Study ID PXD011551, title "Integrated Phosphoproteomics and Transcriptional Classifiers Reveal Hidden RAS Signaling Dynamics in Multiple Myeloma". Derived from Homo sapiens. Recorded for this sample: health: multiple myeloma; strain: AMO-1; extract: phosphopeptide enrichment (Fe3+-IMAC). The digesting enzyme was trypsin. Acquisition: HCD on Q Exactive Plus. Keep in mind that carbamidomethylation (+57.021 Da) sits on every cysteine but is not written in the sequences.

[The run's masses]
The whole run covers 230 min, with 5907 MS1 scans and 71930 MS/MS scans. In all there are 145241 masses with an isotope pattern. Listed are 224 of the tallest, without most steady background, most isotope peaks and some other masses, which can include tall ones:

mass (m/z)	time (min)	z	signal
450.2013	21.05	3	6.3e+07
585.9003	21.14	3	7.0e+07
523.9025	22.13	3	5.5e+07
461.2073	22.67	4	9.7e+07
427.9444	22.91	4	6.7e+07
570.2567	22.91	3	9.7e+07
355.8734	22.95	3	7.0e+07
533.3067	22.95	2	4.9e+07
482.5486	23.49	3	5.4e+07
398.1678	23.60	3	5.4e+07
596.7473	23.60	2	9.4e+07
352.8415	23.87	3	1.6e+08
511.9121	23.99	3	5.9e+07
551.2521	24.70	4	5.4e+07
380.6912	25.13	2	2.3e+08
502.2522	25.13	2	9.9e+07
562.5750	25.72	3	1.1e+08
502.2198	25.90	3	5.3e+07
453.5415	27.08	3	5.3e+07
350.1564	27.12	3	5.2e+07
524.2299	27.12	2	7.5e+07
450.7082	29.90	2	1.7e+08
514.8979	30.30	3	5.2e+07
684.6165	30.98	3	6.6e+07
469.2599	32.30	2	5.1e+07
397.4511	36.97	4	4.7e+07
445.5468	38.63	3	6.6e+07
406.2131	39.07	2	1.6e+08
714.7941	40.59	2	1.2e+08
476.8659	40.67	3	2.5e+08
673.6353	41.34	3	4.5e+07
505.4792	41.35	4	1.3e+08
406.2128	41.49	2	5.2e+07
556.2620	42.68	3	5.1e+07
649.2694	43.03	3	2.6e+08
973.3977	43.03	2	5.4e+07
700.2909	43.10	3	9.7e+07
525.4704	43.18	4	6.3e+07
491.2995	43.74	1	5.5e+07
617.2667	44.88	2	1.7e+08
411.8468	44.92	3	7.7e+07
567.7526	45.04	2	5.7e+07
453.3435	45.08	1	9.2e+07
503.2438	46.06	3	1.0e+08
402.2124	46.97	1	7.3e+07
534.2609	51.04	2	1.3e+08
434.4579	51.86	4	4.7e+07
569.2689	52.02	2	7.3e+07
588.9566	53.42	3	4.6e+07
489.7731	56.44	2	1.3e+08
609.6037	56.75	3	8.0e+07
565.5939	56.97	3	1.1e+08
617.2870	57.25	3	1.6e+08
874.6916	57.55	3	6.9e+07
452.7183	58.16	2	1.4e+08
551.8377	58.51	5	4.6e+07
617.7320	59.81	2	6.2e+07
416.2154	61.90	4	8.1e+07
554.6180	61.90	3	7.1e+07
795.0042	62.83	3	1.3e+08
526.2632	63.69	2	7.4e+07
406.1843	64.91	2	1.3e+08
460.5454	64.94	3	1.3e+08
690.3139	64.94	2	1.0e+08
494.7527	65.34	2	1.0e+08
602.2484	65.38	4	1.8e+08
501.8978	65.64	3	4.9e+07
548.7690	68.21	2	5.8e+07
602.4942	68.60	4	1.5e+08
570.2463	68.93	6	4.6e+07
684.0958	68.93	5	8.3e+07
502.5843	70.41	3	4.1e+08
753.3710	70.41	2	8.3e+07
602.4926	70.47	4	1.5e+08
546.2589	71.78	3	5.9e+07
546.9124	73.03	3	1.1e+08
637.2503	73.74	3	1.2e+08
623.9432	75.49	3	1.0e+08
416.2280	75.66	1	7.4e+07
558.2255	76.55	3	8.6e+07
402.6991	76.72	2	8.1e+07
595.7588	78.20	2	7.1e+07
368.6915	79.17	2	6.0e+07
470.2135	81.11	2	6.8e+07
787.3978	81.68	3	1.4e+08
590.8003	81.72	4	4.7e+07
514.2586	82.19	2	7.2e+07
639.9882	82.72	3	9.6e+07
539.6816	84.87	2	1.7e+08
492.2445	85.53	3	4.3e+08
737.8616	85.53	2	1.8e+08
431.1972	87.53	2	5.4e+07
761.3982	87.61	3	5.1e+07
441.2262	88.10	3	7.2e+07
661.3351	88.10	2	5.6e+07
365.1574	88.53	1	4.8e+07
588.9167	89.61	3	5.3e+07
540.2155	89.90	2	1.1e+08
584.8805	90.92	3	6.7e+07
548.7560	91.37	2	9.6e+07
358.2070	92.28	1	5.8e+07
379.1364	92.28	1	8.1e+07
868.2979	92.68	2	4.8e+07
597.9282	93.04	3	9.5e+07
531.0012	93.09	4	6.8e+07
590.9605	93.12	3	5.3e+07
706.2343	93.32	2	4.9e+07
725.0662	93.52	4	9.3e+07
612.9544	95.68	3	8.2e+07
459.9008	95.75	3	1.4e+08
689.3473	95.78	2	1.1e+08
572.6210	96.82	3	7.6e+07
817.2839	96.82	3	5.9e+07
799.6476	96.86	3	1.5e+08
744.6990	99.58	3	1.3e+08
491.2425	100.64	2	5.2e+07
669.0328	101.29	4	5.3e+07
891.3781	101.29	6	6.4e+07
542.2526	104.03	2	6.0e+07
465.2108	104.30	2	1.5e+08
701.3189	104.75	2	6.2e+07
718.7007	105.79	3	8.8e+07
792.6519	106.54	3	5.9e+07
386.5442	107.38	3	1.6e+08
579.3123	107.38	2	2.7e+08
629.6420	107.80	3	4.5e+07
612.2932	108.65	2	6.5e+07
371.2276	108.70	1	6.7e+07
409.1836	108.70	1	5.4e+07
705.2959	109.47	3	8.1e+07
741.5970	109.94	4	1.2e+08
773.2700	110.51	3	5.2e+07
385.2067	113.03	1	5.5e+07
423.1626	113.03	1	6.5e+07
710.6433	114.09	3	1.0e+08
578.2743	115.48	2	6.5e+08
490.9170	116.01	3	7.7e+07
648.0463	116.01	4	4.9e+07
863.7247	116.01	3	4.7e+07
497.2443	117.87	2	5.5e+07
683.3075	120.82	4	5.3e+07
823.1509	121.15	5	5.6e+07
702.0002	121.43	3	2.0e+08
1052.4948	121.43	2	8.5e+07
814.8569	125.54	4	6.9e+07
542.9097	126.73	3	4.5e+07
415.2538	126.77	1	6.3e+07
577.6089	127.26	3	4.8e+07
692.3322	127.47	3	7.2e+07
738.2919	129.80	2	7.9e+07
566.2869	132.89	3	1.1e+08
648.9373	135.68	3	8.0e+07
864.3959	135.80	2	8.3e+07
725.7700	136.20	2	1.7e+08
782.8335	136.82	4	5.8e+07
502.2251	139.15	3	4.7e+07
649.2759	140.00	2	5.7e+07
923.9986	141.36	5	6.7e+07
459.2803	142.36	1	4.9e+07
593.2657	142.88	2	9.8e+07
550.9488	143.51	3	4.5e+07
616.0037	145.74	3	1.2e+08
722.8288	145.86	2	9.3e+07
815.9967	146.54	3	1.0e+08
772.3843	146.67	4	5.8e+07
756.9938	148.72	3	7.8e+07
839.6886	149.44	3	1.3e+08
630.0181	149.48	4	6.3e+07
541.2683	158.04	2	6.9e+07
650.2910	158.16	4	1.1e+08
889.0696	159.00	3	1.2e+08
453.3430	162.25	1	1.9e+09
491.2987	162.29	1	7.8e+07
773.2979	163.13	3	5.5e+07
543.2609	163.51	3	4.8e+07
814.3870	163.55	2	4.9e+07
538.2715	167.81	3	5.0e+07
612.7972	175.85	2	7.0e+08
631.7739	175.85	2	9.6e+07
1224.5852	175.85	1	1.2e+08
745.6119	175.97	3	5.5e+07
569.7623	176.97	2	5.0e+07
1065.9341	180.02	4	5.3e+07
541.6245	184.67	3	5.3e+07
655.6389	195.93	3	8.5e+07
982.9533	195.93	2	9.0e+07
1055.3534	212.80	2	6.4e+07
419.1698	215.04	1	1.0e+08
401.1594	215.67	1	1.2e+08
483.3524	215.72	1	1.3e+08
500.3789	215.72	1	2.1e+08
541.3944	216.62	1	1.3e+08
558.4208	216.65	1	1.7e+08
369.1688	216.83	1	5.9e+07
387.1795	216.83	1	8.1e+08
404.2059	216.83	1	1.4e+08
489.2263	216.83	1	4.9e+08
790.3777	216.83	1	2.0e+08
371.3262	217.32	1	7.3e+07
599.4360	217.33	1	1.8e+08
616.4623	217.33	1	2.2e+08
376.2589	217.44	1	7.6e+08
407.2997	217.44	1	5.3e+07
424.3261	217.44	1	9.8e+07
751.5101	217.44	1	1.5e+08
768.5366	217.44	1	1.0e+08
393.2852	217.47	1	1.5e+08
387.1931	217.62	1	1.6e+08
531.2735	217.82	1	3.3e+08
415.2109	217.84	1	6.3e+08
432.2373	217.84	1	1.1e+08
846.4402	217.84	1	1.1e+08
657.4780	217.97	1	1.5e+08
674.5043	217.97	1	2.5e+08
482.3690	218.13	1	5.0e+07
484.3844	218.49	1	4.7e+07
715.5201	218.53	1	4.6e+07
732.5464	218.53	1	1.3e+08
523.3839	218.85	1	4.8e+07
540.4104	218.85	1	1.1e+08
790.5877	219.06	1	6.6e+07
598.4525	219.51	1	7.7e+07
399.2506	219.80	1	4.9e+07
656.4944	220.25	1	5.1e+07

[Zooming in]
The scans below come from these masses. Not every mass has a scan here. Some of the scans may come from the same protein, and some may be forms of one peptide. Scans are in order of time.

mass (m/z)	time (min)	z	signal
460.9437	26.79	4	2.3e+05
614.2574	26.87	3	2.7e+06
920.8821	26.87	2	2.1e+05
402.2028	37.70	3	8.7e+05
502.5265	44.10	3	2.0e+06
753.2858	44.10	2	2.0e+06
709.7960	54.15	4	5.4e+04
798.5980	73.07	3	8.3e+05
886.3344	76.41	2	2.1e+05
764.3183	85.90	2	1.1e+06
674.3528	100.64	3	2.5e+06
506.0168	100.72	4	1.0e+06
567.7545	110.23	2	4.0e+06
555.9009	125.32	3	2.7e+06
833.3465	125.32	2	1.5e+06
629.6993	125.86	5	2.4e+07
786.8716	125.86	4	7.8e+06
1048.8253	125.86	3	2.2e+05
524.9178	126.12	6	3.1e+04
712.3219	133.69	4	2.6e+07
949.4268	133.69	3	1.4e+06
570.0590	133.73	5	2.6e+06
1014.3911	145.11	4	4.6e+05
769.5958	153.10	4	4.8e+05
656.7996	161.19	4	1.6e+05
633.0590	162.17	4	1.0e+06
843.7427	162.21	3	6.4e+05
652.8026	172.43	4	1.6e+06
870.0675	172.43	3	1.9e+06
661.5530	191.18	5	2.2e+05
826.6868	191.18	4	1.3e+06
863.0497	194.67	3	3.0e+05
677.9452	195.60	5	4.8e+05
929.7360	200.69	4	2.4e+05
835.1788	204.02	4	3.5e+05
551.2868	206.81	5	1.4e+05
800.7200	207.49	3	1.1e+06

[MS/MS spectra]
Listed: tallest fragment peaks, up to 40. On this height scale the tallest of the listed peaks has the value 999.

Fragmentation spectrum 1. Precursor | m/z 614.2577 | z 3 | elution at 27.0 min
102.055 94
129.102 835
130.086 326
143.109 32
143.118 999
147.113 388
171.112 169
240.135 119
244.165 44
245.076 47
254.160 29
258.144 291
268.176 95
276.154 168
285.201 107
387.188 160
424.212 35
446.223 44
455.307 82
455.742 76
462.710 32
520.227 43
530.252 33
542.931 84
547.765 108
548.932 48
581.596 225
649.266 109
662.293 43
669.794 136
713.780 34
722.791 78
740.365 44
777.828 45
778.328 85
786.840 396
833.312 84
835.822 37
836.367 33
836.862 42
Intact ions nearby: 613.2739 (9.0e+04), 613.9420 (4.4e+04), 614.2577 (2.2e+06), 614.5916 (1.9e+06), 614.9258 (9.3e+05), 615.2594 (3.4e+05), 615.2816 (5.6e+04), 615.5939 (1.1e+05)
Peak annotations: 102.055 is imm. E | 129.102 is y1-H2O | 130.086 is y1-NH3 | 143.118 is a2 | 147.113 is y1 | 171.112 is b2 | 245.076 is internal ED | 254.160 is internal RP | 258.144 is y2-H2O | 276.154 is y2 | 285.201 is internal KR | 387.188 is y3-H2O | 455.307 is b4 | 455.742 is b8++ | 520.227 is y4 | 547.765 is b10-H3PO4++ | 581.596 is p-H3PO4+++ | 649.266 is y5 | 669.794 is b12-H3PO4++ | 722.791 is y12-H3PO4++ | 786.840 is y13-H3PO4++ | 833.312 is y7-H3PO4 | 835.822 is y13++ | 836.367 is y14-H3PO4++ | 836.862 is y14-H3PO4++ 13C
Proposed sequence: AVKRPNEDS(ph)DEDEEK
Reliability: firm, 99%
Source protein: Cleavage stimulation factor subunit 3 (CSTF3, Q12996)

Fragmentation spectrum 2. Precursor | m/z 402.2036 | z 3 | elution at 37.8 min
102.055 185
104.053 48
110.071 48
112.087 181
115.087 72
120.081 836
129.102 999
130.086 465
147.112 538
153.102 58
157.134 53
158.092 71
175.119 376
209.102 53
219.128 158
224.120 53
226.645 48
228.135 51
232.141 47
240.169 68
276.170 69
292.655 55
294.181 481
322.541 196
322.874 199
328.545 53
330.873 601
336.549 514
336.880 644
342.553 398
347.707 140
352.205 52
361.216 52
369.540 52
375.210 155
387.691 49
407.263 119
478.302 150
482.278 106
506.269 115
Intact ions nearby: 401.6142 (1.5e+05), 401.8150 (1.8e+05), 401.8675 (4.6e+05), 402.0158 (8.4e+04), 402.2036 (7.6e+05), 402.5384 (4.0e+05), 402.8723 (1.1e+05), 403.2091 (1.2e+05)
Peak annotations: 102.055 is imm. E | 120.081 is imm. F | 129.102 is b2++ | 130.086 is y1-NH3 | 147.112 is y1 | 240.169 is b2-NH3 | 276.170 is y2-H2O | 294.181 is y2 | 369.540 is p-H3PO4+++ | 407.263 is y3 | 478.302 is y4
Proposed sequence: KKSS(ph)SEALFK
Reliability: speculative, 35%
Close rivals: KKSSS(ph)EALFK (speculative, 30%); KKS(ph)SSEALFK (speculative, 30%)
Source protein: Protein AF-9 (MLLT3, P42568)

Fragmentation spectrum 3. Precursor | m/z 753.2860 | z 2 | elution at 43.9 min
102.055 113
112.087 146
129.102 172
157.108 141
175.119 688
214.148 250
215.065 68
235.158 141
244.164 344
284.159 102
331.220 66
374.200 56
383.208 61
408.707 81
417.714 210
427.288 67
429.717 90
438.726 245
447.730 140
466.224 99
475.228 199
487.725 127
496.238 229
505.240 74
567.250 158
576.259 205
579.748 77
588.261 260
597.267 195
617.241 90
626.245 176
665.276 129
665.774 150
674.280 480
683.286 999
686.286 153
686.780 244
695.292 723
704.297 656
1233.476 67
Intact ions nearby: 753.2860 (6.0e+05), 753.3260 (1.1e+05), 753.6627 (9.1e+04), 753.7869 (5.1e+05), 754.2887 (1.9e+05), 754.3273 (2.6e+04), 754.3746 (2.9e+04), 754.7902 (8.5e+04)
Peak annotations: 102.055 is imm. E | 112.087 is imm. R-NH3 | 157.108 is y1-H2O | 175.119 is y1 | 215.065 is b2 | 331.220 is y2 | 374.200 is y5-H2O++ | 383.208 is y5++ | 438.726 is y6-H2O++ | 447.730 is y6++ | 496.238 is y7-H2O++ | 505.240 is y7++ | 597.267 is y9-H3PO4++ | 617.241 is b10-H3PO4++ | 704.297 is p-H3PO4++ | 1233.476 is b10-H3PO4
Proposed sequence: (ac)-GDS(ph)DDEYDRRR
Reliability: good, 95%
Source protein: Serrate RNA effector molecule homolog (SRRT, Q9BXP5)

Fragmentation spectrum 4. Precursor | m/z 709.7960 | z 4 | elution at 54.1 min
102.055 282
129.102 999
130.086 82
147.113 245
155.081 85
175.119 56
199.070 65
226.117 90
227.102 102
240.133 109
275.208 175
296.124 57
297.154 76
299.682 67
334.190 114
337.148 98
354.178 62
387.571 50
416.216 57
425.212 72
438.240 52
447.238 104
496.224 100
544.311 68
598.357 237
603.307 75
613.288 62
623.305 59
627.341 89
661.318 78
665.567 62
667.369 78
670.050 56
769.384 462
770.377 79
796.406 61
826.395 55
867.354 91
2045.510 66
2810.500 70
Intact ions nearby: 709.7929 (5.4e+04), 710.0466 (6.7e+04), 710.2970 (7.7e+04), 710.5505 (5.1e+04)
Peak annotations: no assignments
Proposed sequence: unknown

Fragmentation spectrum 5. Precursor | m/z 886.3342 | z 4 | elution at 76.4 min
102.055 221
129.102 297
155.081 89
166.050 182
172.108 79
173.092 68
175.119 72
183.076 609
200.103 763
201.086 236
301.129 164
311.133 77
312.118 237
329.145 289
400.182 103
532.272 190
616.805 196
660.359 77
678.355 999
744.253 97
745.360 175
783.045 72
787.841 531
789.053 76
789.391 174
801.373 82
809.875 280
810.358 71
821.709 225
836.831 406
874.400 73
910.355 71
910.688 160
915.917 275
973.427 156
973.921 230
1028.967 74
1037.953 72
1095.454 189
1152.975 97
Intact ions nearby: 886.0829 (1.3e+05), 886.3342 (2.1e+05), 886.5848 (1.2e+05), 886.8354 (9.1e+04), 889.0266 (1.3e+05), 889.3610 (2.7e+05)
Peak annotations: 102.055 is imm. E | 129.102 is y1-H2O | 172.108 is a2 | 173.092 is internal EA-CO | 183.076 is b2-NH3 | 200.103 is b2 | 201.086 is internal EA | 311.133 is b3-H2O | 312.118 is b3-NH3 | 329.145 is b3 | 400.182 is b4 | 532.272 is y5 | 616.805 is y11++ | 660.359 is y6 | 745.360 is y13++ | 801.373 is y14-NH3++ | 809.875 is y14++ | 874.400 is y15++ | 915.917 is y16-H3PO4++ | 973.427 is y17-H3PO4++ | 973.921 is y17-H3PO4++ 13C | 1037.953 is y18-H3PO4++ | 1095.454 is y19-H3PO4++ | 1152.975 is y20-H3PO4++
Proposed sequence: AQEAEAQS(ph)EDDDEDT(ph)EEEQGEEKEKGAQEK picked at isotope +1
Reliability: good, 85%
Close rivals: AQEAEAQ(deam)S(ph)EDDDEDT(ph)EEEQGEEKEKGAQEK (speculative, 5%)
Source protein: Nucleolar MIF4G domain-containing protein 1 (NOM1, Q5C9Z4)

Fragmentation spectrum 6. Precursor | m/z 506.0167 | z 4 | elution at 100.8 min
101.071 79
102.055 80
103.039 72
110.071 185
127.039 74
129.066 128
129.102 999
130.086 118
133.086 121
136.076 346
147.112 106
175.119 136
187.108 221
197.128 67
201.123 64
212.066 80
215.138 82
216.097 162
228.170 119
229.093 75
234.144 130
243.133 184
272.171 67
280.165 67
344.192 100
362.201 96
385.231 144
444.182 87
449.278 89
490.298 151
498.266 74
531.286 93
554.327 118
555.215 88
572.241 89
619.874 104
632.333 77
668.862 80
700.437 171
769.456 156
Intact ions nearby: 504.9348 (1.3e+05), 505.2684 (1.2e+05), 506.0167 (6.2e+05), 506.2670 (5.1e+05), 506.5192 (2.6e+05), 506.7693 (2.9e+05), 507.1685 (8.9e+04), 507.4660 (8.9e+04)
Peak annotations: 101.071 is imm. Q | 102.055 is imm. E | 129.102 is y1-H2O | 130.086 is y1-NH3 | 147.112 is y1 | 216.097 is b2 | 234.144 is y2 | 344.192 is y3-H2O | 362.201 is y3 | 385.231 is y7-H3PO4++ | 444.182 is b4 | 449.278 is y8-H3PO4++ | 490.298 is y4 | 498.266 is y8++ | 554.327 is internal PIKQS | 555.215 is b5-NH3 | 572.241 is b5 | 619.874 is y11-H3PO4++ | 668.862 is y11++ | 700.437 is y6 | 769.456 is y7-H3PO4
Proposed sequence: TNNNQILEVKS(ph)PIKQSK
Reliability: firm, 99%
Source protein: Protein AF-9 (MLLT3, P42568)

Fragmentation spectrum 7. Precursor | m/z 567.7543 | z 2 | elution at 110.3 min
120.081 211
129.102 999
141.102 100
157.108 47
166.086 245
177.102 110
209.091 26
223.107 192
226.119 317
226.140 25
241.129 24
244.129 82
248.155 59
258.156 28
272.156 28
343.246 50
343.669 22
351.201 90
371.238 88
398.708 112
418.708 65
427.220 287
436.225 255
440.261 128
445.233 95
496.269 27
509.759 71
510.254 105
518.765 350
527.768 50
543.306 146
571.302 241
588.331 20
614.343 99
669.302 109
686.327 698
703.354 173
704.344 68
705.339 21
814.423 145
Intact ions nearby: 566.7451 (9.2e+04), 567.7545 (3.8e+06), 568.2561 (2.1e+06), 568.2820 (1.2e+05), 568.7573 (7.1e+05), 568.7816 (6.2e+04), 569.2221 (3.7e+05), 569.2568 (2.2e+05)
Peak annotations: 120.081 is imm. F | 166.086 is y1 | 223.107 is y2 | 241.129 is b2-NH3 | 244.129 is internal DK | 258.156 is b2 | 343.246 is a3 | 343.669 is b6-H3PO4++ | 351.201 is y3 | 371.238 is b3 | 436.225 is b8-H3PO4++ | 440.261 is b4-H3PO4 | 518.765 is p-H3PO4++ | 571.302 is b5-H3PO4 | 686.327 is b6-H3PO4 | 814.423 is b7-H3PO4
Proposed sequence: RTLS(ph)MDKGF
Reliability: firm, 99%
Source protein: ATP-dependent 6-phosphofructokinase, liver type (PFKL, P17858)

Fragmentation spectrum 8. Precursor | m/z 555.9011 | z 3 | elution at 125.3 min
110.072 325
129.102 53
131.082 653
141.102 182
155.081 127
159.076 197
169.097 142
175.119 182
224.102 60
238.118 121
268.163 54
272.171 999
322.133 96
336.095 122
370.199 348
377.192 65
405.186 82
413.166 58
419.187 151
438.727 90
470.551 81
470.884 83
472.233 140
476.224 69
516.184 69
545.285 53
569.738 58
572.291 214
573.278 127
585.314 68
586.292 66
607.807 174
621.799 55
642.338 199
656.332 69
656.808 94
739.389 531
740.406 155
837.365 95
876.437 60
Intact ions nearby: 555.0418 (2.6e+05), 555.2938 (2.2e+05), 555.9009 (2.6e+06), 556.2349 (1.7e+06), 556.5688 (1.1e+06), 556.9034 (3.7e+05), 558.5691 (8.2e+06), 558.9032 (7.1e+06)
Peak annotations: 110.072 is imm. H | 131.082 is a2 | 141.102 is internal AP-CO | 155.081 is internal PG | 159.076 is b2 | 169.097 is internal AP | 175.119 is y1 | 238.118 is b3-H2O | 268.163 is internal PGL | 272.171 is y2 | 336.095 is internal PAS(ph) | 370.199 is y7-H3PO4++ | 419.187 is y7++ | 438.727 is y8-H3PO4++ | 472.233 is y4-H3PO4 | 585.314 is y5-H3PO4 | 642.338 is y6-H3PO4 | 739.389 is y7-H3PO4 | 837.365 is y7
Proposed sequence: SAPAS(ph)PTHPGLMS(ph)PR
Reliability: good, 90%
Close rivals: SAPASPT(ph)HPGLMS(ph)PR (speculative, 5%)
Source protein: Forkhead box protein K1 (FOXK1, P85037)

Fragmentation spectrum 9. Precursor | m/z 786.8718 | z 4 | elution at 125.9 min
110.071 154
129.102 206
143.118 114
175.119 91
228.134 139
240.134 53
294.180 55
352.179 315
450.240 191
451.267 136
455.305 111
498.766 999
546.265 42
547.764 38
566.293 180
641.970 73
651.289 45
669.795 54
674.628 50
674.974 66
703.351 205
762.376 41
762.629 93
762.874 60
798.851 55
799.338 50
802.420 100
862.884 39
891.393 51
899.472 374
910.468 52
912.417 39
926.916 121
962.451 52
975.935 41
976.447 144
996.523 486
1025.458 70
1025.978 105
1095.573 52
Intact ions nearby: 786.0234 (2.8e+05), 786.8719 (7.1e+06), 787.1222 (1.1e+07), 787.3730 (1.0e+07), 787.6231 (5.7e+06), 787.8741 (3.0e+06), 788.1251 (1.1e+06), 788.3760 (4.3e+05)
Peak annotations: 110.071 is imm. H | 143.118 is a2 | 175.119 is y1 | 228.134 is internal GAV | 294.180 is internal VPP | 352.179 is y5++ | 450.240 is y7++ | 451.267 is y3 | 455.305 is b4 | 498.766 is y8++ | 546.265 is internal PPVHD | 547.764 is b10-H3PO4++ | 566.293 is y4 | 669.795 is b12-H3PO4++ | 703.351 is y5 | 762.376 is p-H3PO4++++ | 762.629 is p-H3PO4++++ 13C | 762.874 is p-H3PO4++++ 13C2 | 802.420 is y6 | 862.884 is b15-H3PO4++ | 891.393 is b16-H3PO4++ | 899.472 is y7 | 910.468 is b8 | 926.916 is b17-H3PO4++ | 976.447 is b18-H3PO4++ | 996.523 is y8 | 1025.978 is b19-H3PO4++
Proposed sequence: AVKRPNEDS(ph)DEDEEKGAVVPPVHDIYR
Reliability: firm, 99%
Source protein: Cleavage stimulation factor subunit 3 (CSTF3, Q12996)

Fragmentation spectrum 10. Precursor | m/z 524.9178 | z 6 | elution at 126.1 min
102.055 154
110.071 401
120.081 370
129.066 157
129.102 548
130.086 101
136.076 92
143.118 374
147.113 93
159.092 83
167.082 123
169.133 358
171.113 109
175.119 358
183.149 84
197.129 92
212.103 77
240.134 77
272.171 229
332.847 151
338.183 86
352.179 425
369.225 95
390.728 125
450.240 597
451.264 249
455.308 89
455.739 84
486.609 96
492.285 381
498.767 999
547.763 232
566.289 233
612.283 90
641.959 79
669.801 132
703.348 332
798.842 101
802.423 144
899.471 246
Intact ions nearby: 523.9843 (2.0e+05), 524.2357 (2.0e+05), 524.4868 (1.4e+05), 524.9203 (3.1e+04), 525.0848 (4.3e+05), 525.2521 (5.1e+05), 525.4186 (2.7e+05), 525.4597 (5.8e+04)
The same neutral mass as scan 9, at another charge and at about the same time. Recurring here: that scan's y3, y4, y5, y5++, y6, y7, y7++ and y8++.
Peak annotations: 102.055 is imm. E | 110.071 is imm. H | 129.066 is internal GA | 136.076 is imm. Y | 143.118 is a2 | 169.133 is internal VP-CO | 171.113 is b2 | 175.119 is y1 | 197.129 is internal VP | 212.103 is internal PN | 332.847 is y8+++ | 338.183 is y2 | 352.179 is y5++ | 450.240 is y7++ | 451.264 is y3 | 455.308 is b4 | 455.739 is b8++ | 498.767 is y8++ | 547.763 is b10-H3PO4++ | 566.289 is y4 | 612.283 is b11-H3PO4++ | 669.801 is b12-H3PO4++ | 703.348 is y5 | 798.842 is b14-H3PO4++ | 802.423 is y6 | 899.471 is y7
Proposed sequence: AVKRPNEDS(ph)DEDEEKGAVVPPVHDIYR
Reliability: firm, 99%
Source protein: Cleavage stimulation factor subunit 3 (CSTF3, Q12996)

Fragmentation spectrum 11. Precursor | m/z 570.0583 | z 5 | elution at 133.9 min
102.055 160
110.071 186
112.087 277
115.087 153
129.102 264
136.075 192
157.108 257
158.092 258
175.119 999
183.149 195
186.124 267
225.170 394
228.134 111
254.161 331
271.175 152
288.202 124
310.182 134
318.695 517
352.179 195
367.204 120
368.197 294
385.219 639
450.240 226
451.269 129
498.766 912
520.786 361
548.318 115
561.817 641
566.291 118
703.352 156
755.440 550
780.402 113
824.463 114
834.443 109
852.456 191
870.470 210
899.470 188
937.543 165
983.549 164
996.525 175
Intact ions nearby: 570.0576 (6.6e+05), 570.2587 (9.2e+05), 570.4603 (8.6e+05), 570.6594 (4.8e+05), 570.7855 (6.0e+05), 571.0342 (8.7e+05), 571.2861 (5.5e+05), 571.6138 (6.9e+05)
Relative to scan 9, the neutral mass is about 298.20 Da lighter. The peaks in common include scan 9's y3, y4, y5, y5++, y7, y7++, y8 and y8++.
Peak annotations: 102.055 is imm. E | 110.071 is imm. H | 112.087 is imm. R-NH3 | 136.075 is imm. Y | 157.108 is y1-H2O | 158.092 is y1-NH3 | 175.119 is y1 | 228.134 is internal GAV | 254.161 is b2 | 352.179 is y5++ | 450.240 is y7++ | 451.269 is y3 | 498.766 is y8++ | 566.291 is y4 | 703.352 is y5 | 899.470 is y7 | 996.525 is y8
Proposed sequence: RPNEDS(ph)DEDEEKGAVVPPVHDIYR
Reliability: good, 90%
Source protein: Cleavage stimulation factor subunit 3 (CSTF3, Q12996)

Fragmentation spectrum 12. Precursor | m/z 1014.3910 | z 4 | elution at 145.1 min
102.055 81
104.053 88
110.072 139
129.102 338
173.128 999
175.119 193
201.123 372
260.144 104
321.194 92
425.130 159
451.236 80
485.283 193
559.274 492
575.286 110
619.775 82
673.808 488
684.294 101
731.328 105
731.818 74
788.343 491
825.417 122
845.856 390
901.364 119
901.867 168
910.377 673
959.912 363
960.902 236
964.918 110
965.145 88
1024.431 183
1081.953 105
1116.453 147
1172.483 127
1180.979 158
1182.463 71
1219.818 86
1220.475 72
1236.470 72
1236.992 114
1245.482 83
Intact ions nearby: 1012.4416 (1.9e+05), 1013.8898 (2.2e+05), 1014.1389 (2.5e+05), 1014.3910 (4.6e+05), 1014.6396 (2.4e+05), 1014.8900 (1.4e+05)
Peak annotations: 102.055 is imm. E | 104.053 is imm. M | 110.072 is imm. H | 173.128 is a2 | 175.119 is y1 | 201.123 is b2 | 260.144 is internal MK | 321.194 is y5++ | 451.236 is y7++ | 485.283 is y4 | 559.274 is y9++ | 575.286 is b5 | 619.775 is b11-H3PO4++ | 673.808 is y11++ | 684.294 is b12-H3PO4++ | 731.328 is y12++ | 788.343 is y13++ | 845.856 is y14++ | 901.867 is y15-NH3++ | 910.377 is y15++ | 959.912 is y16++ | 1024.431 is y17++ | 1081.953 is y18++ | 1116.453 is y19-H3PO4++ | 1180.979 is y20-H3PO4++
Proposed sequence: SIMKDLHS(ph)DDNEEES(ph)DEVEDNDNDSEMERPVNR picked at isotope +2
Reliability: firm, 98%
Source protein: Protein AF-9 (MLLT3, P42568)

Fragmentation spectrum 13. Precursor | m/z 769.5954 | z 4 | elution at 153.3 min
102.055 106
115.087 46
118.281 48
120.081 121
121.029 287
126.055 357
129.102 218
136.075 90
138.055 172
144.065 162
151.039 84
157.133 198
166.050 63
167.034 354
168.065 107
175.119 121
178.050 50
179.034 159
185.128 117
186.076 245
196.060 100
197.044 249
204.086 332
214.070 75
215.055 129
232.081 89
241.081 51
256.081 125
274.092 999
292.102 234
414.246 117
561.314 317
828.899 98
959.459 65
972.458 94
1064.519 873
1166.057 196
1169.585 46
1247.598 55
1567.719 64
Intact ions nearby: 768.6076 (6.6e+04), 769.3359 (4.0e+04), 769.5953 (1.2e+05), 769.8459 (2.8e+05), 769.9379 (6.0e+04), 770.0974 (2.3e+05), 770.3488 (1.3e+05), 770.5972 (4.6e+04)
Peak annotations: no assignments
Proposed sequence: unassigned

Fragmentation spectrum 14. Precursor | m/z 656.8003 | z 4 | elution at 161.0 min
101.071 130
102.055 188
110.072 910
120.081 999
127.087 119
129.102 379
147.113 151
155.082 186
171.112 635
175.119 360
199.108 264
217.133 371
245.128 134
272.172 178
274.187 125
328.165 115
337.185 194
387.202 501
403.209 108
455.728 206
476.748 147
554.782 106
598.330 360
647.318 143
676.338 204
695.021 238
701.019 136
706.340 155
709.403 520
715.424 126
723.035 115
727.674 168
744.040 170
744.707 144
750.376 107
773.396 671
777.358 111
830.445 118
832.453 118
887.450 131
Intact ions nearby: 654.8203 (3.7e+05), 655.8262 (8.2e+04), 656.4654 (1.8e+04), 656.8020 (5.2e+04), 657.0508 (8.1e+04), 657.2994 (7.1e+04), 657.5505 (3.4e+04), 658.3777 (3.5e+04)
Peak annotations: 110.072 is imm. H | 120.081 is imm. F | 127.087 is internal GP-CO | 155.082 is internal GP | 171.112 is a2 | 175.119 is y1 | 199.108 is b2 | 217.133 is internal PF-CO | 245.128 is internal PF | 272.172 is y2 | 328.165 is b3-H2O | 387.202 is y7++ | 455.728 is y8++ | 554.782 is y10++ | 676.338 is y6 | 709.403 is y7-CH4SO | 773.396 is y7
Proposed sequence: TPFGPLS(ph)SRSAPAS(ph)PTHPGLM(ox)SPR
Reliability: speculative, 25%
Close rivals: TPFGPLSSRS(ph)APAS(ph)PTHPGLM(ox)SPR (speculative, 20%); TPFGPLSS(ph)RSAPAS(ph)PTHPGLM(ox)SPR (speculative, 20%); TPFGPLS(ph)SRS(ph)APASPTHPGLM(ox)SPR (speculative, 5%)
Source protein: Forkhead box protein K1 (FOXK1, P85037), if the peptide is right

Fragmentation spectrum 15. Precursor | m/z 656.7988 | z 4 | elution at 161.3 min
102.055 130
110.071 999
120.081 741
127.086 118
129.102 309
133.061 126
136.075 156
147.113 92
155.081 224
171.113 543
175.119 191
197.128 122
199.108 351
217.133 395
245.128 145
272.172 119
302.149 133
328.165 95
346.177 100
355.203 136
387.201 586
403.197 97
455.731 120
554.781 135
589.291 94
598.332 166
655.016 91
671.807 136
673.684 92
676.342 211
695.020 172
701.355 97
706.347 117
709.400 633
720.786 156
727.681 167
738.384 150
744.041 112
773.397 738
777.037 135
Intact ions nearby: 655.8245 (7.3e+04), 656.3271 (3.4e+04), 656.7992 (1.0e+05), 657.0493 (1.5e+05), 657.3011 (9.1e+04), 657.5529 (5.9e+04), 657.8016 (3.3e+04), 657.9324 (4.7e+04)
Peak annotations: 110.071 is imm. H | 120.081 is imm. F | 127.086 is internal GP-CO | 155.081 is internal GP | 171.113 is a2 | 175.119 is y1 | 199.108 is b2 | 217.133 is internal PF-CO | 245.128 is internal PF | 272.172 is y2 | 302.149 is internal PFG | 328.165 is b3-H2O | 346.177 is b3 | 355.203 is y7-CH4SO++ | 387.201 is y7++ | 403.197 is b4 | 455.731 is y8++ | 554.781 is y10++ | 589.291 is y11-H3PO4++ | 676.342 is y6 | 709.400 is y7-CH4SO | 773.397 is y7
Proposed sequence: TPFGPLS(ph)SRSAPAS(ph)PTHPGLM(ox)SPR
Reliability: speculative, 30%
Close rivals: TPFGPLSSRS(ph)APAS(ph)PTHPGLM(ox)SPR (speculative, 25%); TPFGPLSS(ph)RSAPAS(ph)PTHPGLM(ox)SPR (speculative, 25%)
Source protein: Forkhead box protein K1 (FOXK1, P85037)

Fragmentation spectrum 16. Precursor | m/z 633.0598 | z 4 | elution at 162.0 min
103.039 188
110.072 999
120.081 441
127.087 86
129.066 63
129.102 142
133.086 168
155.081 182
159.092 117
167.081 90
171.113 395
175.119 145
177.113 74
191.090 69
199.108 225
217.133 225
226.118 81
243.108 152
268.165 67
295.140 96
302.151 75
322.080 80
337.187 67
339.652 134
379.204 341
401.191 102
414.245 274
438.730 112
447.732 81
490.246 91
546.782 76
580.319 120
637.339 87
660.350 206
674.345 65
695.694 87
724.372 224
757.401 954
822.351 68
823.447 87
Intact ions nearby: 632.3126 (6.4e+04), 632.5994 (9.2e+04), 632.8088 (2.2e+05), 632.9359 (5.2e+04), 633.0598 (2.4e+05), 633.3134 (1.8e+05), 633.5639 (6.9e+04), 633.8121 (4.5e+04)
Peak annotations: 110.072 is imm. H | 120.081 is imm. F | 127.087 is internal GP-CO | 155.081 is internal GP | 171.113 is a2 | 175.119 is y1 | 199.108 is b2 | 268.165 is internal GPL | 302.151 is internal PFG | 379.204 is y7++ | 438.730 is y8-H2O++ | 447.732 is y8++ | 490.246 is y4 | 546.782 is y10++ | 660.350 is y6 | 674.345 is y13++ | 757.401 is y7
Proposed sequence: TPFGPLS(ph)SRSAPASPTHPGLMSPR picked at isotope +1
Reliability: speculative, 25%
Close rivals: TPFGPLSS(ph)RSAPASPTHPGLMSPR picked at isotope +1 (speculative, 25%); TPFGPLSSRS(ph)APASPTHPGLMSPR picked at isotope +1 (speculative, 20%); TPFGPLSSRSAPAS(ph)PTHPGLMSPR picked at isotope +1 (speculative, 10%)
Source protein: Forkhead box protein K1 (FOXK1, P85037)

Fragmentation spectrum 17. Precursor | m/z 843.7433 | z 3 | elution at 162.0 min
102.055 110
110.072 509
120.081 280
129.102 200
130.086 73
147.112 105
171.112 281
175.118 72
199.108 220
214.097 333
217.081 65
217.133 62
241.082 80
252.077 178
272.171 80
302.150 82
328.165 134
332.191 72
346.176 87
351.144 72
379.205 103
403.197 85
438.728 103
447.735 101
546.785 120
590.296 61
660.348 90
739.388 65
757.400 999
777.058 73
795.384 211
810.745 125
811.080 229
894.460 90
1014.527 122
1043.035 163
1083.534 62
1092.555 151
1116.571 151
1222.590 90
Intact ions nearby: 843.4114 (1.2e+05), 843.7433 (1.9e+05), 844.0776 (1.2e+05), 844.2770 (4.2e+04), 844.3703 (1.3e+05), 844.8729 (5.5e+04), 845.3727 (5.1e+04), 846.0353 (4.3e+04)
Peak annotations: 110.072 is imm. H | 120.081 is imm. F | 171.112 is a2 | 175.118 is y1 | 199.108 is b2 | 272.171 is y2 | 302.150 is internal PFG | 328.165 is b3-H2O | 346.176 is b3 | 379.205 is y7++ | 403.197 is b4 | 438.728 is y8-H2O++ | 447.735 is y8++ | 546.785 is y10++ | 590.296 is y11++ | 660.348 is y6 | 739.388 is y7-H2O | 757.400 is y7 | 810.745 is p-H3PO4+++ | 811.080 is p-H3PO4+++ 13C | 894.460 is y8 | 1014.527 is y20-H3PO4++ | 1043.035 is y21-H3PO4++ | 1092.555 is y10 | 1116.571 is y22-H3PO4++
Proposed sequence: TPFGPLSSRS(ph)APASPTHPGLMSPR picked at isotope +1
Reliability: speculative, 30%
Close rivals: TPFGPLSSRSAPAS(ph)PTHPGLMSPR picked at isotope +1 (speculative, 25%); TPFGPLSS(ph)RSAPASPTHPGLMSPR picked at isotope +1 (speculative, 20%); TPFGPLS(ph)SRSAPASPTHPGLMSPR picked at isotope +1 (speculative, 15%)
Source protein: Forkhead box protein K1 (FOXK1, P85037)

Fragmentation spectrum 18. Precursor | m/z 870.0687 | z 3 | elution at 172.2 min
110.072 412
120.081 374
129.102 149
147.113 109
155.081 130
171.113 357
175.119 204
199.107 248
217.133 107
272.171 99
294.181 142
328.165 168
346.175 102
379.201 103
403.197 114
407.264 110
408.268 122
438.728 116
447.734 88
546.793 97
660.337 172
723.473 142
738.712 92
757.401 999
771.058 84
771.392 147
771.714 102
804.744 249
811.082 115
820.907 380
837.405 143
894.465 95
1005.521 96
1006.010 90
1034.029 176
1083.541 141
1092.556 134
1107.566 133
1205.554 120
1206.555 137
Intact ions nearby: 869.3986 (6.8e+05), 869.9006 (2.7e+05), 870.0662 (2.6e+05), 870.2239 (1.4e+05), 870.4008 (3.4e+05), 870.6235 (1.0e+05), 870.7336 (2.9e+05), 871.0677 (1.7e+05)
Peak annotations: 110.072 is imm. H | 120.081 is imm. F | 155.081 is internal GP | 171.113 is a2 | 175.119 is y1 | 199.107 is b2 | 272.171 is y2 | 328.165 is b3-H2O | 346.175 is b3 | 379.201 is y7++ | 403.197 is b4 | 438.728 is y8-H2O++ | 447.734 is y8++ | 757.401 is y7 | 837.405 is p-H3PO4+++ | 894.465 is y8 | 1092.556 is y10
Proposed sequence: TPFGPLSSRS(ph)APAS(ph)PTHPGLMSPR
Reliability: speculative, 35%
Close rivals: TPFGPLS(ph)SRSAPAS(ph)PTHPGLMSPR (speculative, 25%); TPFGPLSS(ph)RSAPAS(ph)PTHPGLMSPR (speculative, 25%)
Source protein: Forkhead box protein K1 (FOXK1, P85037)

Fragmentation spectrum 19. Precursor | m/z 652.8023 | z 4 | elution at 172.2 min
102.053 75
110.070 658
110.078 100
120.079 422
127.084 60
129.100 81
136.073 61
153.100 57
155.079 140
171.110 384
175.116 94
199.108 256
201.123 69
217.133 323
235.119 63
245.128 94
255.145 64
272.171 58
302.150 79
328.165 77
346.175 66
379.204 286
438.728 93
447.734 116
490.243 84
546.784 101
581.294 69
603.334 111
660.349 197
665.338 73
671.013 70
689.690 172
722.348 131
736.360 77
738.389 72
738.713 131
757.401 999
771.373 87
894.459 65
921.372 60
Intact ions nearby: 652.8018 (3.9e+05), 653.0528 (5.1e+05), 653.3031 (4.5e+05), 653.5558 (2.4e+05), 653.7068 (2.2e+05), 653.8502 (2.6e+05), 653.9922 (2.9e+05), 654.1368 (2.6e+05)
Peak annotations: 110.070 is imm. H | 120.079 is imm. F | 171.110 is a2 | 175.116 is y1 | 199.108 is b2 | 217.133 is internal PF-CO | 235.119 is internal HP | 245.128 is internal PF | 255.145 is y2-NH3 | 272.171 is y2 | 302.150 is internal PFG | 328.165 is b3-H2O | 346.175 is b3 | 379.204 is y7++ | 438.728 is y8-H2O++ | 447.734 is y8++ | 490.243 is y4 | 546.784 is y10++ | 581.294 is y11-H3PO4++ | 660.349 is y6 | 665.338 is y13-H3PO4++ | 757.401 is y7 | 894.459 is y8
Proposed sequence: TPFGPLS(ph)SRSAPAS(ph)PTHPGLMSPR
Reliability: speculative, 35%
Close rivals: TPFGPLSSRS(ph)APAS(ph)PTHPGLMSPR (speculative, 30%); TPFGPLSS(ph)RSAPAS(ph)PTHPGLMSPR (speculative, 30%)
Source protein: Forkhead box protein K1 (FOXK1, P85037)

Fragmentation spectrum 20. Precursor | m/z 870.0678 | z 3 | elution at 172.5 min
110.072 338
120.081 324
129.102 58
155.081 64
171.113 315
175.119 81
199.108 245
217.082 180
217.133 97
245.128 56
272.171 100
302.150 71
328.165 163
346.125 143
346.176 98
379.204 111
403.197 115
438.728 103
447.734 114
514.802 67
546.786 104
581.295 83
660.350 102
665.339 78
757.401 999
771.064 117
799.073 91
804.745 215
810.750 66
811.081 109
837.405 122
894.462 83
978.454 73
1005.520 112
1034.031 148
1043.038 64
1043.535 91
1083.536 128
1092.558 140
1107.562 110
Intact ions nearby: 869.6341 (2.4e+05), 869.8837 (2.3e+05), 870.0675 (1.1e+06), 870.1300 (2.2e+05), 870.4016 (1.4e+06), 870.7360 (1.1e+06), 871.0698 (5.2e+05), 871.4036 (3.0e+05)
Peak annotations: 110.072 is imm. H | 120.081 is imm. F | 155.081 is internal GP | 171.113 is a2 | 175.119 is y1 | 199.108 is b2 | 217.133 is internal PF-CO | 245.128 is internal PF | 272.171 is y2 | 302.150 is internal PFG | 328.165 is b3-H2O | 346.176 is b3 | 379.204 is y7++ | 403.197 is b4 | 438.728 is y8-H2O++ | 447.734 is y8++ | 546.786 is y10++ | 581.295 is y11-H3PO4++ | 660.350 is y6 | 665.339 is y13-H3PO4++ | 757.401 is y7 | 837.405 is p-H3PO4+++ | 894.462 is y8 | 1092.558 is y10
Proposed sequence: TPFGPLSSRS(ph)APAS(ph)PTHPGLMSPR
Reliability: speculative, 35%
Close rivals: TPFGPLS(ph)SRSAPAS(ph)PTHPGLMSPR (speculative, 25%); TPFGPLSS(ph)RSAPAS(ph)PTHPGLMSPR (speculative, 25%)
Source protein: Forkhead box protein K1 (FOXK1, P85037)

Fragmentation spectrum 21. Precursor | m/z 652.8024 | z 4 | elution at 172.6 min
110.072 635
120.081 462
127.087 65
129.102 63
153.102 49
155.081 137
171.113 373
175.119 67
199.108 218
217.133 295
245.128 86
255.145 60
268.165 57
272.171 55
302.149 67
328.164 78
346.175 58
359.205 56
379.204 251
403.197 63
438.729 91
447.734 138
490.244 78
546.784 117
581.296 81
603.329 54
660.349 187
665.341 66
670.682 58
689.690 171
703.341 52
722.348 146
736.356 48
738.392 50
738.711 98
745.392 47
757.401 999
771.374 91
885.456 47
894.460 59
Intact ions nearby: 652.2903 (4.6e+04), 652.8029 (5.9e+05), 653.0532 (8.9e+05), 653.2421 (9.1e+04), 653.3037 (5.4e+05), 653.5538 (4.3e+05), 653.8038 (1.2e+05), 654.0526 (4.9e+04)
Peak annotations: 110.072 is imm. H | 120.081 is imm. F | 127.087 is internal GP-CO | 155.081 is internal GP | 171.113 is a2 | 175.119 is y1 | 199.108 is b2 | 217.133 is internal PF-CO | 245.128 is internal PF | 255.145 is y2-NH3 | 268.165 is internal GPL | 272.171 is y2 | 302.149 is internal PFG | 328.164 is b3-H2O | 346.175 is b3 | 359.205 is y3 | 379.204 is y7++ | 403.197 is b4 | 438.729 is y8-H2O++ | 447.734 is y8++ | 490.244 is y4 | 546.784 is y10++ | 581.296 is y11-H3PO4++ | 603.329 is y5 | 660.349 is y6 | 665.341 is y13-H3PO4++ | 757.401 is y7 | 894.460 is y8
Proposed sequence: TPFGPLS(ph)SRSAPAS(ph)PTHPGLMSPR
Reliability: speculative, 35%
Close rivals: TPFGPLSSRS(ph)APAS(ph)PTHPGLMSPR (speculative, 30%); TPFGPLSS(ph)RSAPAS(ph)PTHPGLMSPR (speculative, 30%)
Source protein: Forkhead box protein K1 (FOXK1, P85037)

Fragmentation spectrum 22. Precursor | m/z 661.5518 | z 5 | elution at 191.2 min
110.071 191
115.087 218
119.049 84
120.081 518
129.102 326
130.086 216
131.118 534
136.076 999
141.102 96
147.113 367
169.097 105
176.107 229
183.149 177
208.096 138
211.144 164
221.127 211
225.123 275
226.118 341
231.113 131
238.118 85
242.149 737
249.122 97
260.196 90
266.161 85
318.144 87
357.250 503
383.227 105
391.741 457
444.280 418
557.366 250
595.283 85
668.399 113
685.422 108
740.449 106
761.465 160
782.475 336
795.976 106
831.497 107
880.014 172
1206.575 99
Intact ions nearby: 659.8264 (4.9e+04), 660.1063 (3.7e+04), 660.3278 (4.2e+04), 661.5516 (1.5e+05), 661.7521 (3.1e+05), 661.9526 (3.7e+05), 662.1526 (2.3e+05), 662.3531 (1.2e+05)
Peak annotations: 110.071 is imm. H | 120.081 is imm. F | 129.102 is y1-H2O | 130.086 is y1-NH3 | 136.076 is imm. Y | 141.102 is internal AP-CO | 147.113 is y1 | 169.097 is internal AP | 183.149 is internal PL-CO | 211.144 is internal PL | 221.127 is internal FT-CO | 225.123 is b2-NH3 | 226.118 is internal PQ | 231.113 is internal FT-H2O | 242.149 is b2 | 249.122 is internal FT | 260.196 is y2 | 266.161 is internal HK | 357.250 is y3 | 383.227 is y7-NH3++ | 391.741 is y7++ | 444.280 is y4 | 557.366 is y5 | 668.399 is y6-NH3 | 685.422 is y6 | 740.449 is internal PLRPLY | 761.465 is y13++ | 782.475 is y7 | 795.976 is y14-H3PO4++ | 880.014 is y16-H3PO4++
Proposed sequence: IQFTSLYHKEEAPAS(ph)PLRPLYPQISPLK
Reliability: good, 90%
Source protein: Forkhead box protein K1 (FOXK1, P85037)

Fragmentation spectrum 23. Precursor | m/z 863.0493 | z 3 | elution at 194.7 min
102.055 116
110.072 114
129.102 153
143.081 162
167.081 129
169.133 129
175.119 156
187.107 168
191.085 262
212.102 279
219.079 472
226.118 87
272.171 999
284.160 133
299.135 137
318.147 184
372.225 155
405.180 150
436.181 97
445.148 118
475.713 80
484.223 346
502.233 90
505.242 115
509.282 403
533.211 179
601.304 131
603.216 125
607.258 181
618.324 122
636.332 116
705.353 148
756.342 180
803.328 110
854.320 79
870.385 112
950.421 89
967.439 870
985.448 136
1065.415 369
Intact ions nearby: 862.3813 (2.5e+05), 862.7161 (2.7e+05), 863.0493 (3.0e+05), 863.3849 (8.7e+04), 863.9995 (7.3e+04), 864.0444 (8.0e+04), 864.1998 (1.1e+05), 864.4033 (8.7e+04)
Peak annotations: 175.119 is y1 | 187.107 is internal VS | 191.085 is a2 | 212.102 is internal PN | 219.079 is b2 | 272.171 is y2 | 284.160 is internal VSP | 299.135 is internal PNS | 318.147 is b3 | 405.180 is b4 | 484.223 is b5-H2O | 502.233 is b5 | 509.282 is y5-H3PO4 | 533.211 is y9++ | 601.304 is b6 | 607.258 is y5 | 756.342 is y7-H3PO4 | 854.320 is y7 | 870.385 is y8-H3PO4 | 967.439 is y9-H3PO4 | 1065.415 is y9
Proposed sequence: SMVSPVPS(ph)PTGTISVPNSCPAS(ph)PR picked at isotope +2
Reliability: tentative, 50%
Close rivals: SMVSPVPSPTGTIS(ph)VPNSCPAS(ph)PR picked at isotope +2 (speculative, 15%); SMVSPVPSPTGT(ph)ISVPNSCPAS(ph)PR picked at isotope +2 (speculative, 15%); SMVSPVPSPT(ph)GTISVPNSCPAS(ph)PR picked at isotope +2 (speculative, 5%)
Source protein: Forkhead box protein K1 (FOXK1, P85037)

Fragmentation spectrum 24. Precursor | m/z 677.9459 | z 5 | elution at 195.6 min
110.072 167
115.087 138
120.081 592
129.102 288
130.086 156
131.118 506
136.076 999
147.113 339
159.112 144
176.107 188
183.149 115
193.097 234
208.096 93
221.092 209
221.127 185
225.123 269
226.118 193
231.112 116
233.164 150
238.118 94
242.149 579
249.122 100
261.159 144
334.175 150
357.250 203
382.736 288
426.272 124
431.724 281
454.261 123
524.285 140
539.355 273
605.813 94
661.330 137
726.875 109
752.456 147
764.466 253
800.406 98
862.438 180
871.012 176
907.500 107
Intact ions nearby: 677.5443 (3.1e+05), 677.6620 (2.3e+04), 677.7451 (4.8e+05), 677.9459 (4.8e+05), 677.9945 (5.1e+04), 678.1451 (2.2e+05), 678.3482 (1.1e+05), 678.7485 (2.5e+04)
Peak annotations: 110.072 is imm. H | 120.081 is imm. F | 129.102 is y1-H2O | 130.086 is y1-NH3 | 136.076 is imm. Y | 147.113 is y1 | 221.127 is internal FT-CO | 225.123 is b2-NH3 | 226.118 is internal PQ | 231.112 is internal FT-H2O | 242.149 is b2 | 249.122 is internal FT | 357.250 is y3 | 382.736 is y7-H3PO4++ | 426.272 is y4-H3PO4 | 431.724 is y7++ | 539.355 is y5-H3PO4 | 752.456 is y13-H3PO4++ | 764.466 is y7-H3PO4 | 862.438 is y7
Proposed sequence: IQFTSLYHKEEAPAS(ph)PLRPLYPQIS(ph)PLK picked at isotope +2
Reliability: tentative, 45%
Close rivals: IQFTS(ph)LYHKEEAPASPLRPLYPQIS(ph)PLK picked at isotope +2 (speculative, 25%); IQFT(ph)SLYHKEEAPASPLRPLYPQIS(ph)PLK picked at isotope +2 (speculative, 15%); IQFTSLY(ph)HKEEAPASPLRPLYPQIS(ph)PLK picked at isotope +2 (speculative, 5%)
Source protein: Forkhead box protein K1 (FOXK1, P85037)

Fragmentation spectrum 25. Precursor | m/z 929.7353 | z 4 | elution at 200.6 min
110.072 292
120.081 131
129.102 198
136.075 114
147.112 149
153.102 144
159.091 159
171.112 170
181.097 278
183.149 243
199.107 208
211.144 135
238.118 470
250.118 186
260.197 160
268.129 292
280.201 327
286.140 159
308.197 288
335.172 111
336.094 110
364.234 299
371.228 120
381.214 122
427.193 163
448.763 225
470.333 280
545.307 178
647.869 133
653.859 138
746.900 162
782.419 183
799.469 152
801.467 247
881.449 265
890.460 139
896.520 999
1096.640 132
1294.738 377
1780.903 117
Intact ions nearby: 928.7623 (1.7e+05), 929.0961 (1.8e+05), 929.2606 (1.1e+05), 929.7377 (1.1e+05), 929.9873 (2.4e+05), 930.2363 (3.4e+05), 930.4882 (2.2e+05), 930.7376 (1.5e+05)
Peak annotations: 110.072 is imm. H | 129.102 is y1-H2O | 147.112 is y1 | 159.091 is imm. W | 171.112 is internal PT-CO | 181.097 is internal PT-H2O | 183.149 is internal PL-CO | 199.107 is internal PT | 211.144 is internal PL | 260.197 is y2 | 268.129 is internal PTS-H2O | 286.140 is internal PTS | 308.197 is internal PPL | 336.094 is internal PGT(ph) | 364.234 is b3 | 427.193 is internal PSQN | 448.763 is y8++ | 470.333 is y4 | 647.869 is y12++ | 653.859 is b11++ | 746.900 is b12++ | 782.419 is b13++ | 799.469 is y7 | 801.467 is y15++ | 881.449 is b15-H2O++ | 890.460 is b15++ | 896.520 is y8 | 1096.640 is y10 | 1294.738 is y12
Proposed sequence: LIHTLDDRTQLWASEPGT(ph)PPLPTSLPSQNPILK
Reliability: fair, 65%
Close rivals: LIHTLDDRTQLWAS(ph)EPGTPPLPTSLPSQNPILK (speculative, 25%)
Source protein: Serrate RNA effector molecule homolog (SRRT, Q9BXP5)

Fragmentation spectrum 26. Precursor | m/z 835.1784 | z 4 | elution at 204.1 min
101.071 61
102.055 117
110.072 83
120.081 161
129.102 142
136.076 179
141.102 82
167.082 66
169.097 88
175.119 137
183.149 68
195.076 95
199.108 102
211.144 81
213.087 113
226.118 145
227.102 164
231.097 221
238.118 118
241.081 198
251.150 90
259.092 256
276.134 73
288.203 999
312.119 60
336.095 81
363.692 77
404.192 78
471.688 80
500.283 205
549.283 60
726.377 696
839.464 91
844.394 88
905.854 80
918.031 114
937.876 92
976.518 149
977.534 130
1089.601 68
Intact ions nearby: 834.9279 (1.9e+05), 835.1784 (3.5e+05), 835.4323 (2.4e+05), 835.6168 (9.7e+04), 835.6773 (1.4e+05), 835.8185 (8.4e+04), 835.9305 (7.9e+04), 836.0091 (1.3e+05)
Peak annotations: 101.071 is imm. Q | 102.055 is a1 | 110.072 is imm. H | 136.076 is imm. Y | 141.102 is internal AP-CO | 169.097 is internal AP | 175.119 is y1 | 183.149 is internal PL-CO | 199.108 is internal PE-CO | 211.144 is internal PL | 213.087 is internal PD | 226.118 is internal PQ | 227.102 is internal PE | 231.097 is a2 | 241.081 is b2-H2O | 251.150 is internal IH | 259.092 is b2 | 288.203 is y2 | 312.119 is b3-H2O | 336.095 is internal PAS(ph) | 363.692 is y6++ | 500.283 is y4 | 726.377 is y6 | 839.464 is y7 | 918.031 is y16-H3PO4++ | 976.518 is y8 | 1089.601 is y9
Proposed sequence: EEAPAS(ph)PLRPLYPQIS(ph)PLKIHIPEPDLR picked at isotope +1
Reliability: fair, 80%
Close rivals: EEAPASPLRPLY(ph)PQIS(ph)PLKIHIPEPDLR picked at isotope +1 (speculative, 5%)
Source protein: Forkhead box protein K1 (FOXK1, P85037)

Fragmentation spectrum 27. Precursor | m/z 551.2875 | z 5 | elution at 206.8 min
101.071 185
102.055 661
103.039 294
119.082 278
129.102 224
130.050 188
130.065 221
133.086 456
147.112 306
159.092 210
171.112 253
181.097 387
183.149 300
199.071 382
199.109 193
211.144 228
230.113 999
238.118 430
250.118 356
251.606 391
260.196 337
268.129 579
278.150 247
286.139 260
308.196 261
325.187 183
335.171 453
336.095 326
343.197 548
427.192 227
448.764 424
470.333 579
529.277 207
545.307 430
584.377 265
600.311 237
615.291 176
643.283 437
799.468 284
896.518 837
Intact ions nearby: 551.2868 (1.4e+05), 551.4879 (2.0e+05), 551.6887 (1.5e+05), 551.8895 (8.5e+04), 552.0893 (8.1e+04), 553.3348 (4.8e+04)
Peak annotations: 101.071 is imm. Q | 102.055 is imm. E | 129.102 is y1-H2O | 147.112 is y1 | 159.092 is imm. W | 230.113 is b2 | 260.196 is y2 | 268.129 is internal PTS-H2O | 286.139 is internal PTS | 308.196 is internal PPL | 325.187 is b3-H2O | 336.095 is internal PGT(ph) | 343.197 is b3 | 427.192 is internal PSQN | 448.764 is y8++ | 470.333 is y4 | 529.277 is b4 | 584.377 is y5 | 600.311 is b5 | 643.283 is internal PGT(ph)PPL | 799.468 is y7 | 896.518 is y8
Proposed sequence: TQLWASEPGT(ph)PPLPTSLPSQNPILK
Reliability: tentative, 45%
Close rivals: TQLWAS(ph)EPGTPPLPTSLPSQNPILK (speculative, 30%); TQLWASEPGTPPLPTS(ph)LPSQNPILK (speculative, 10%); TQLWASEPGTPPLPT(ph)SLPSQNPILK (speculative, 10%)
Source protein: Serrate RNA effector molecule homolog (SRRT, Q9BXP5)

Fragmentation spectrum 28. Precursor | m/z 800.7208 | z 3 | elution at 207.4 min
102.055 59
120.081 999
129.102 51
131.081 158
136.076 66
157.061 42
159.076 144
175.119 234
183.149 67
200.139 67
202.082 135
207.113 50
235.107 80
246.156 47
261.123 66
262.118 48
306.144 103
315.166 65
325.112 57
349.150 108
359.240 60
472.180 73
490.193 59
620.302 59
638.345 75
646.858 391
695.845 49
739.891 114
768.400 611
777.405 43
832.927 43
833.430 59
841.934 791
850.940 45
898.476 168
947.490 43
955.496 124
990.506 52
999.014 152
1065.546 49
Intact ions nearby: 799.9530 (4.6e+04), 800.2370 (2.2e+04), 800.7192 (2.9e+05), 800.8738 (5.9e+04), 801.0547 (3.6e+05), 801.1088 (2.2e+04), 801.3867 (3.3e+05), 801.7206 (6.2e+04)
Peak annotations: 102.055 is imm. E | 120.081 is imm. F | 131.081 is a2 | 136.076 is imm. Y | 159.076 is b2 | 175.119 is y1 | 202.082 is internal SN | 207.113 is internal FS-CO | 235.107 is internal FS | 246.156 is y2 | 262.118 is internal FGG | 306.144 is b3 | 315.166 is internal SNL | 349.150 is internal FSN | 359.240 is y3 | 490.193 is b5-NH3 | 620.302 is b6 | 646.858 is y11-H3PO4++ | 695.845 is y11++ | 739.891 is y13-H3PO4++ | 768.400 is y14-H3PO4++ | 841.934 is y15-H3PO4++ | 898.476 is y16-H3PO4++ | 955.496 is y17-H3PO4++ | 999.014 is y18-H3PO4++
Proposed sequence: SAFSNLFGGEPLS(ph)YTRFSLAR
Reliability: tentative, 40%
Close rivals: SAFSNLFGGEPLSYTRFS(ph)LAR (speculative, 35%); SAFSNLFGGEPLSYT(ph)RFSLAR (speculative, 25%)
Source protein: Transferrin receptor protein 1 (TFRC, P02786)

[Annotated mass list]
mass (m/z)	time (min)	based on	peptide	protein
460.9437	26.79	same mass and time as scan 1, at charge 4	AVKRPNEDS(ph)DEDEEK	CSTF3
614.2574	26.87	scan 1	AVKRPNEDS(ph)DEDEEK	CSTF3
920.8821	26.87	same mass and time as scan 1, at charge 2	AVKRPNEDS(ph)DEDEEK	CSTF3
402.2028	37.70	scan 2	KKSS(ph)SEALFK (site uncertain)	MLLT3
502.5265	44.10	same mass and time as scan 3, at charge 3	(ac)-GDS(ph)DDEYDRRR	SRRT
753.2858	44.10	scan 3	(ac)-GDS(ph)DDEYDRRR	SRRT
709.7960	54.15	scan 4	unknown	-
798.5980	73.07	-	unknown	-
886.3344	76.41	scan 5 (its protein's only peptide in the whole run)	AQEAEAQS(ph)EDDDEDT(ph)EEEQGEEKEKGAQEK picked at isotope +1	NOM1 (rests on one peptide)
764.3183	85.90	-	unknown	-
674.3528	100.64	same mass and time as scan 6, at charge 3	TNNNQILEVKS(ph)PIKQSK	MLLT3
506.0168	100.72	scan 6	TNNNQILEVKS(ph)PIKQSK	MLLT3
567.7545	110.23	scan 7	RTLS(ph)MDKGF	PFKL
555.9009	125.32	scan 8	SAPAS(ph)PTHPGLMS(ph)PR (site uncertain)	FOXK1
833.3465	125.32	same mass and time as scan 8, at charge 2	SAPAS(ph)PTHPGLMS(ph)PR (site uncertain)	FOXK1
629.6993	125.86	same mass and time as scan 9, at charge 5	AVKRPNEDS(ph)DEDEEKGAVVPPVHDIYR	CSTF3
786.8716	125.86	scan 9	AVKRPNEDS(ph)DEDEEKGAVVPPVHDIYR	CSTF3
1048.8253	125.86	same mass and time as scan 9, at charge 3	AVKRPNEDS(ph)DEDEEKGAVVPPVHDIYR	CSTF3
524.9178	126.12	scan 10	AVKRPNEDS(ph)DEDEEKGAVVPPVHDIYR	CSTF3
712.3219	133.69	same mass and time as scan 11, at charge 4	RPNEDS(ph)DEDEEKGAVVPPVHDIYR	CSTF3
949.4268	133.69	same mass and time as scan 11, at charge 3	RPNEDS(ph)DEDEEKGAVVPPVHDIYR	CSTF3
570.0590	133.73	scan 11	RPNEDS(ph)DEDEEKGAVVPPVHDIYR	CSTF3
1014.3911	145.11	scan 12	SIMKDLHS(ph)DDNEEES(ph)DEVEDNDNDSEMERPVNR picked at isotope +2	MLLT3
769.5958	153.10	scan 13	unknown	-
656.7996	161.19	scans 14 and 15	TPFGPLS(ph)SRSAPAS(ph)PTHPGLM(ox)SPR (site uncertain)	FOXK1
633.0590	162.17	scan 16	TPFGPLS(ph)SRSAPASPTHPGLMSPR picked at isotope +1 (site uncertain)	FOXK1
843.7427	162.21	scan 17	TPFGPLSSRS(ph)APASPTHPGLMSPR picked at isotope +1 (site uncertain)	FOXK1
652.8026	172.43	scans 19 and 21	TPFGPLS(ph)SRSAPAS(ph)PTHPGLMSPR (site uncertain)	FOXK1
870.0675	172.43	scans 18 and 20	TPFGPLSSRS(ph)APAS(ph)PTHPGLMSPR (site uncertain)	FOXK1
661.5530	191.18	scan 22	IQFTSLYHKEEAPAS(ph)PLRPLYPQISPLK	FOXK1
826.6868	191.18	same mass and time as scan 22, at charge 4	IQFTSLYHKEEAPAS(ph)PLRPLYPQISPLK	FOXK1
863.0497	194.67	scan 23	SMVSPVPS(ph)PTGTISVPNSCPAS(ph)PR picked at isotope +2 (site uncertain)	FOXK1
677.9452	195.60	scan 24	IQFTSLYHKEEAPAS(ph)PLRPLYPQIS(ph)PLK picked at isotope +2 (site uncertain)	FOXK1
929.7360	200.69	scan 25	LIHTLDDRTQLWASEPGT(ph)PPLPTSLPSQNPILK (site uncertain)	SRRT
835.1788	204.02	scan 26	EEAPAS(ph)PLRPLYPQIS(ph)PLKIHIPEPDLR picked at isotope +1 (site uncertain)	FOXK1
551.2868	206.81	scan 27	TQLWASEPGT(ph)PPLPTSLPSQNPILK (site uncertain)	SRRT
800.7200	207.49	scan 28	SAFSNLFGGEPLS(ph)YTRFSLAR (site uncertain)	TFRC

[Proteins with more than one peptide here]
- Scans 1, 9, 10 and 11: 3 peptides of Cleavage stimulation factor subunit 3 (CSTF3, Q12996). These scans cover residues 683-709 of its 717 residues.
- Scans 2, 6 and 12: 3 peptides of Protein AF-9 (MLLT3, P42568). These scans cover residues 299-308, 405-437 and 473-489 of its 568 residues.
- Scans 3, 25 and 27: 3 peptides of Serrate RNA effector molecule homolog (SRRT, Q9BXP5). These scans cover residues 2-12 and 527-559 of its 876 residues.
- Scans 8, 15, 16, 17, 18, 19, 20, 21, 22, 23, 24 and 26: 5 peptides of Forkhead box protein K1 (FOXK1, P85037). These scans cover residues 199-259 and 407-430 of its 733 residues. Scan 14 may belong here too.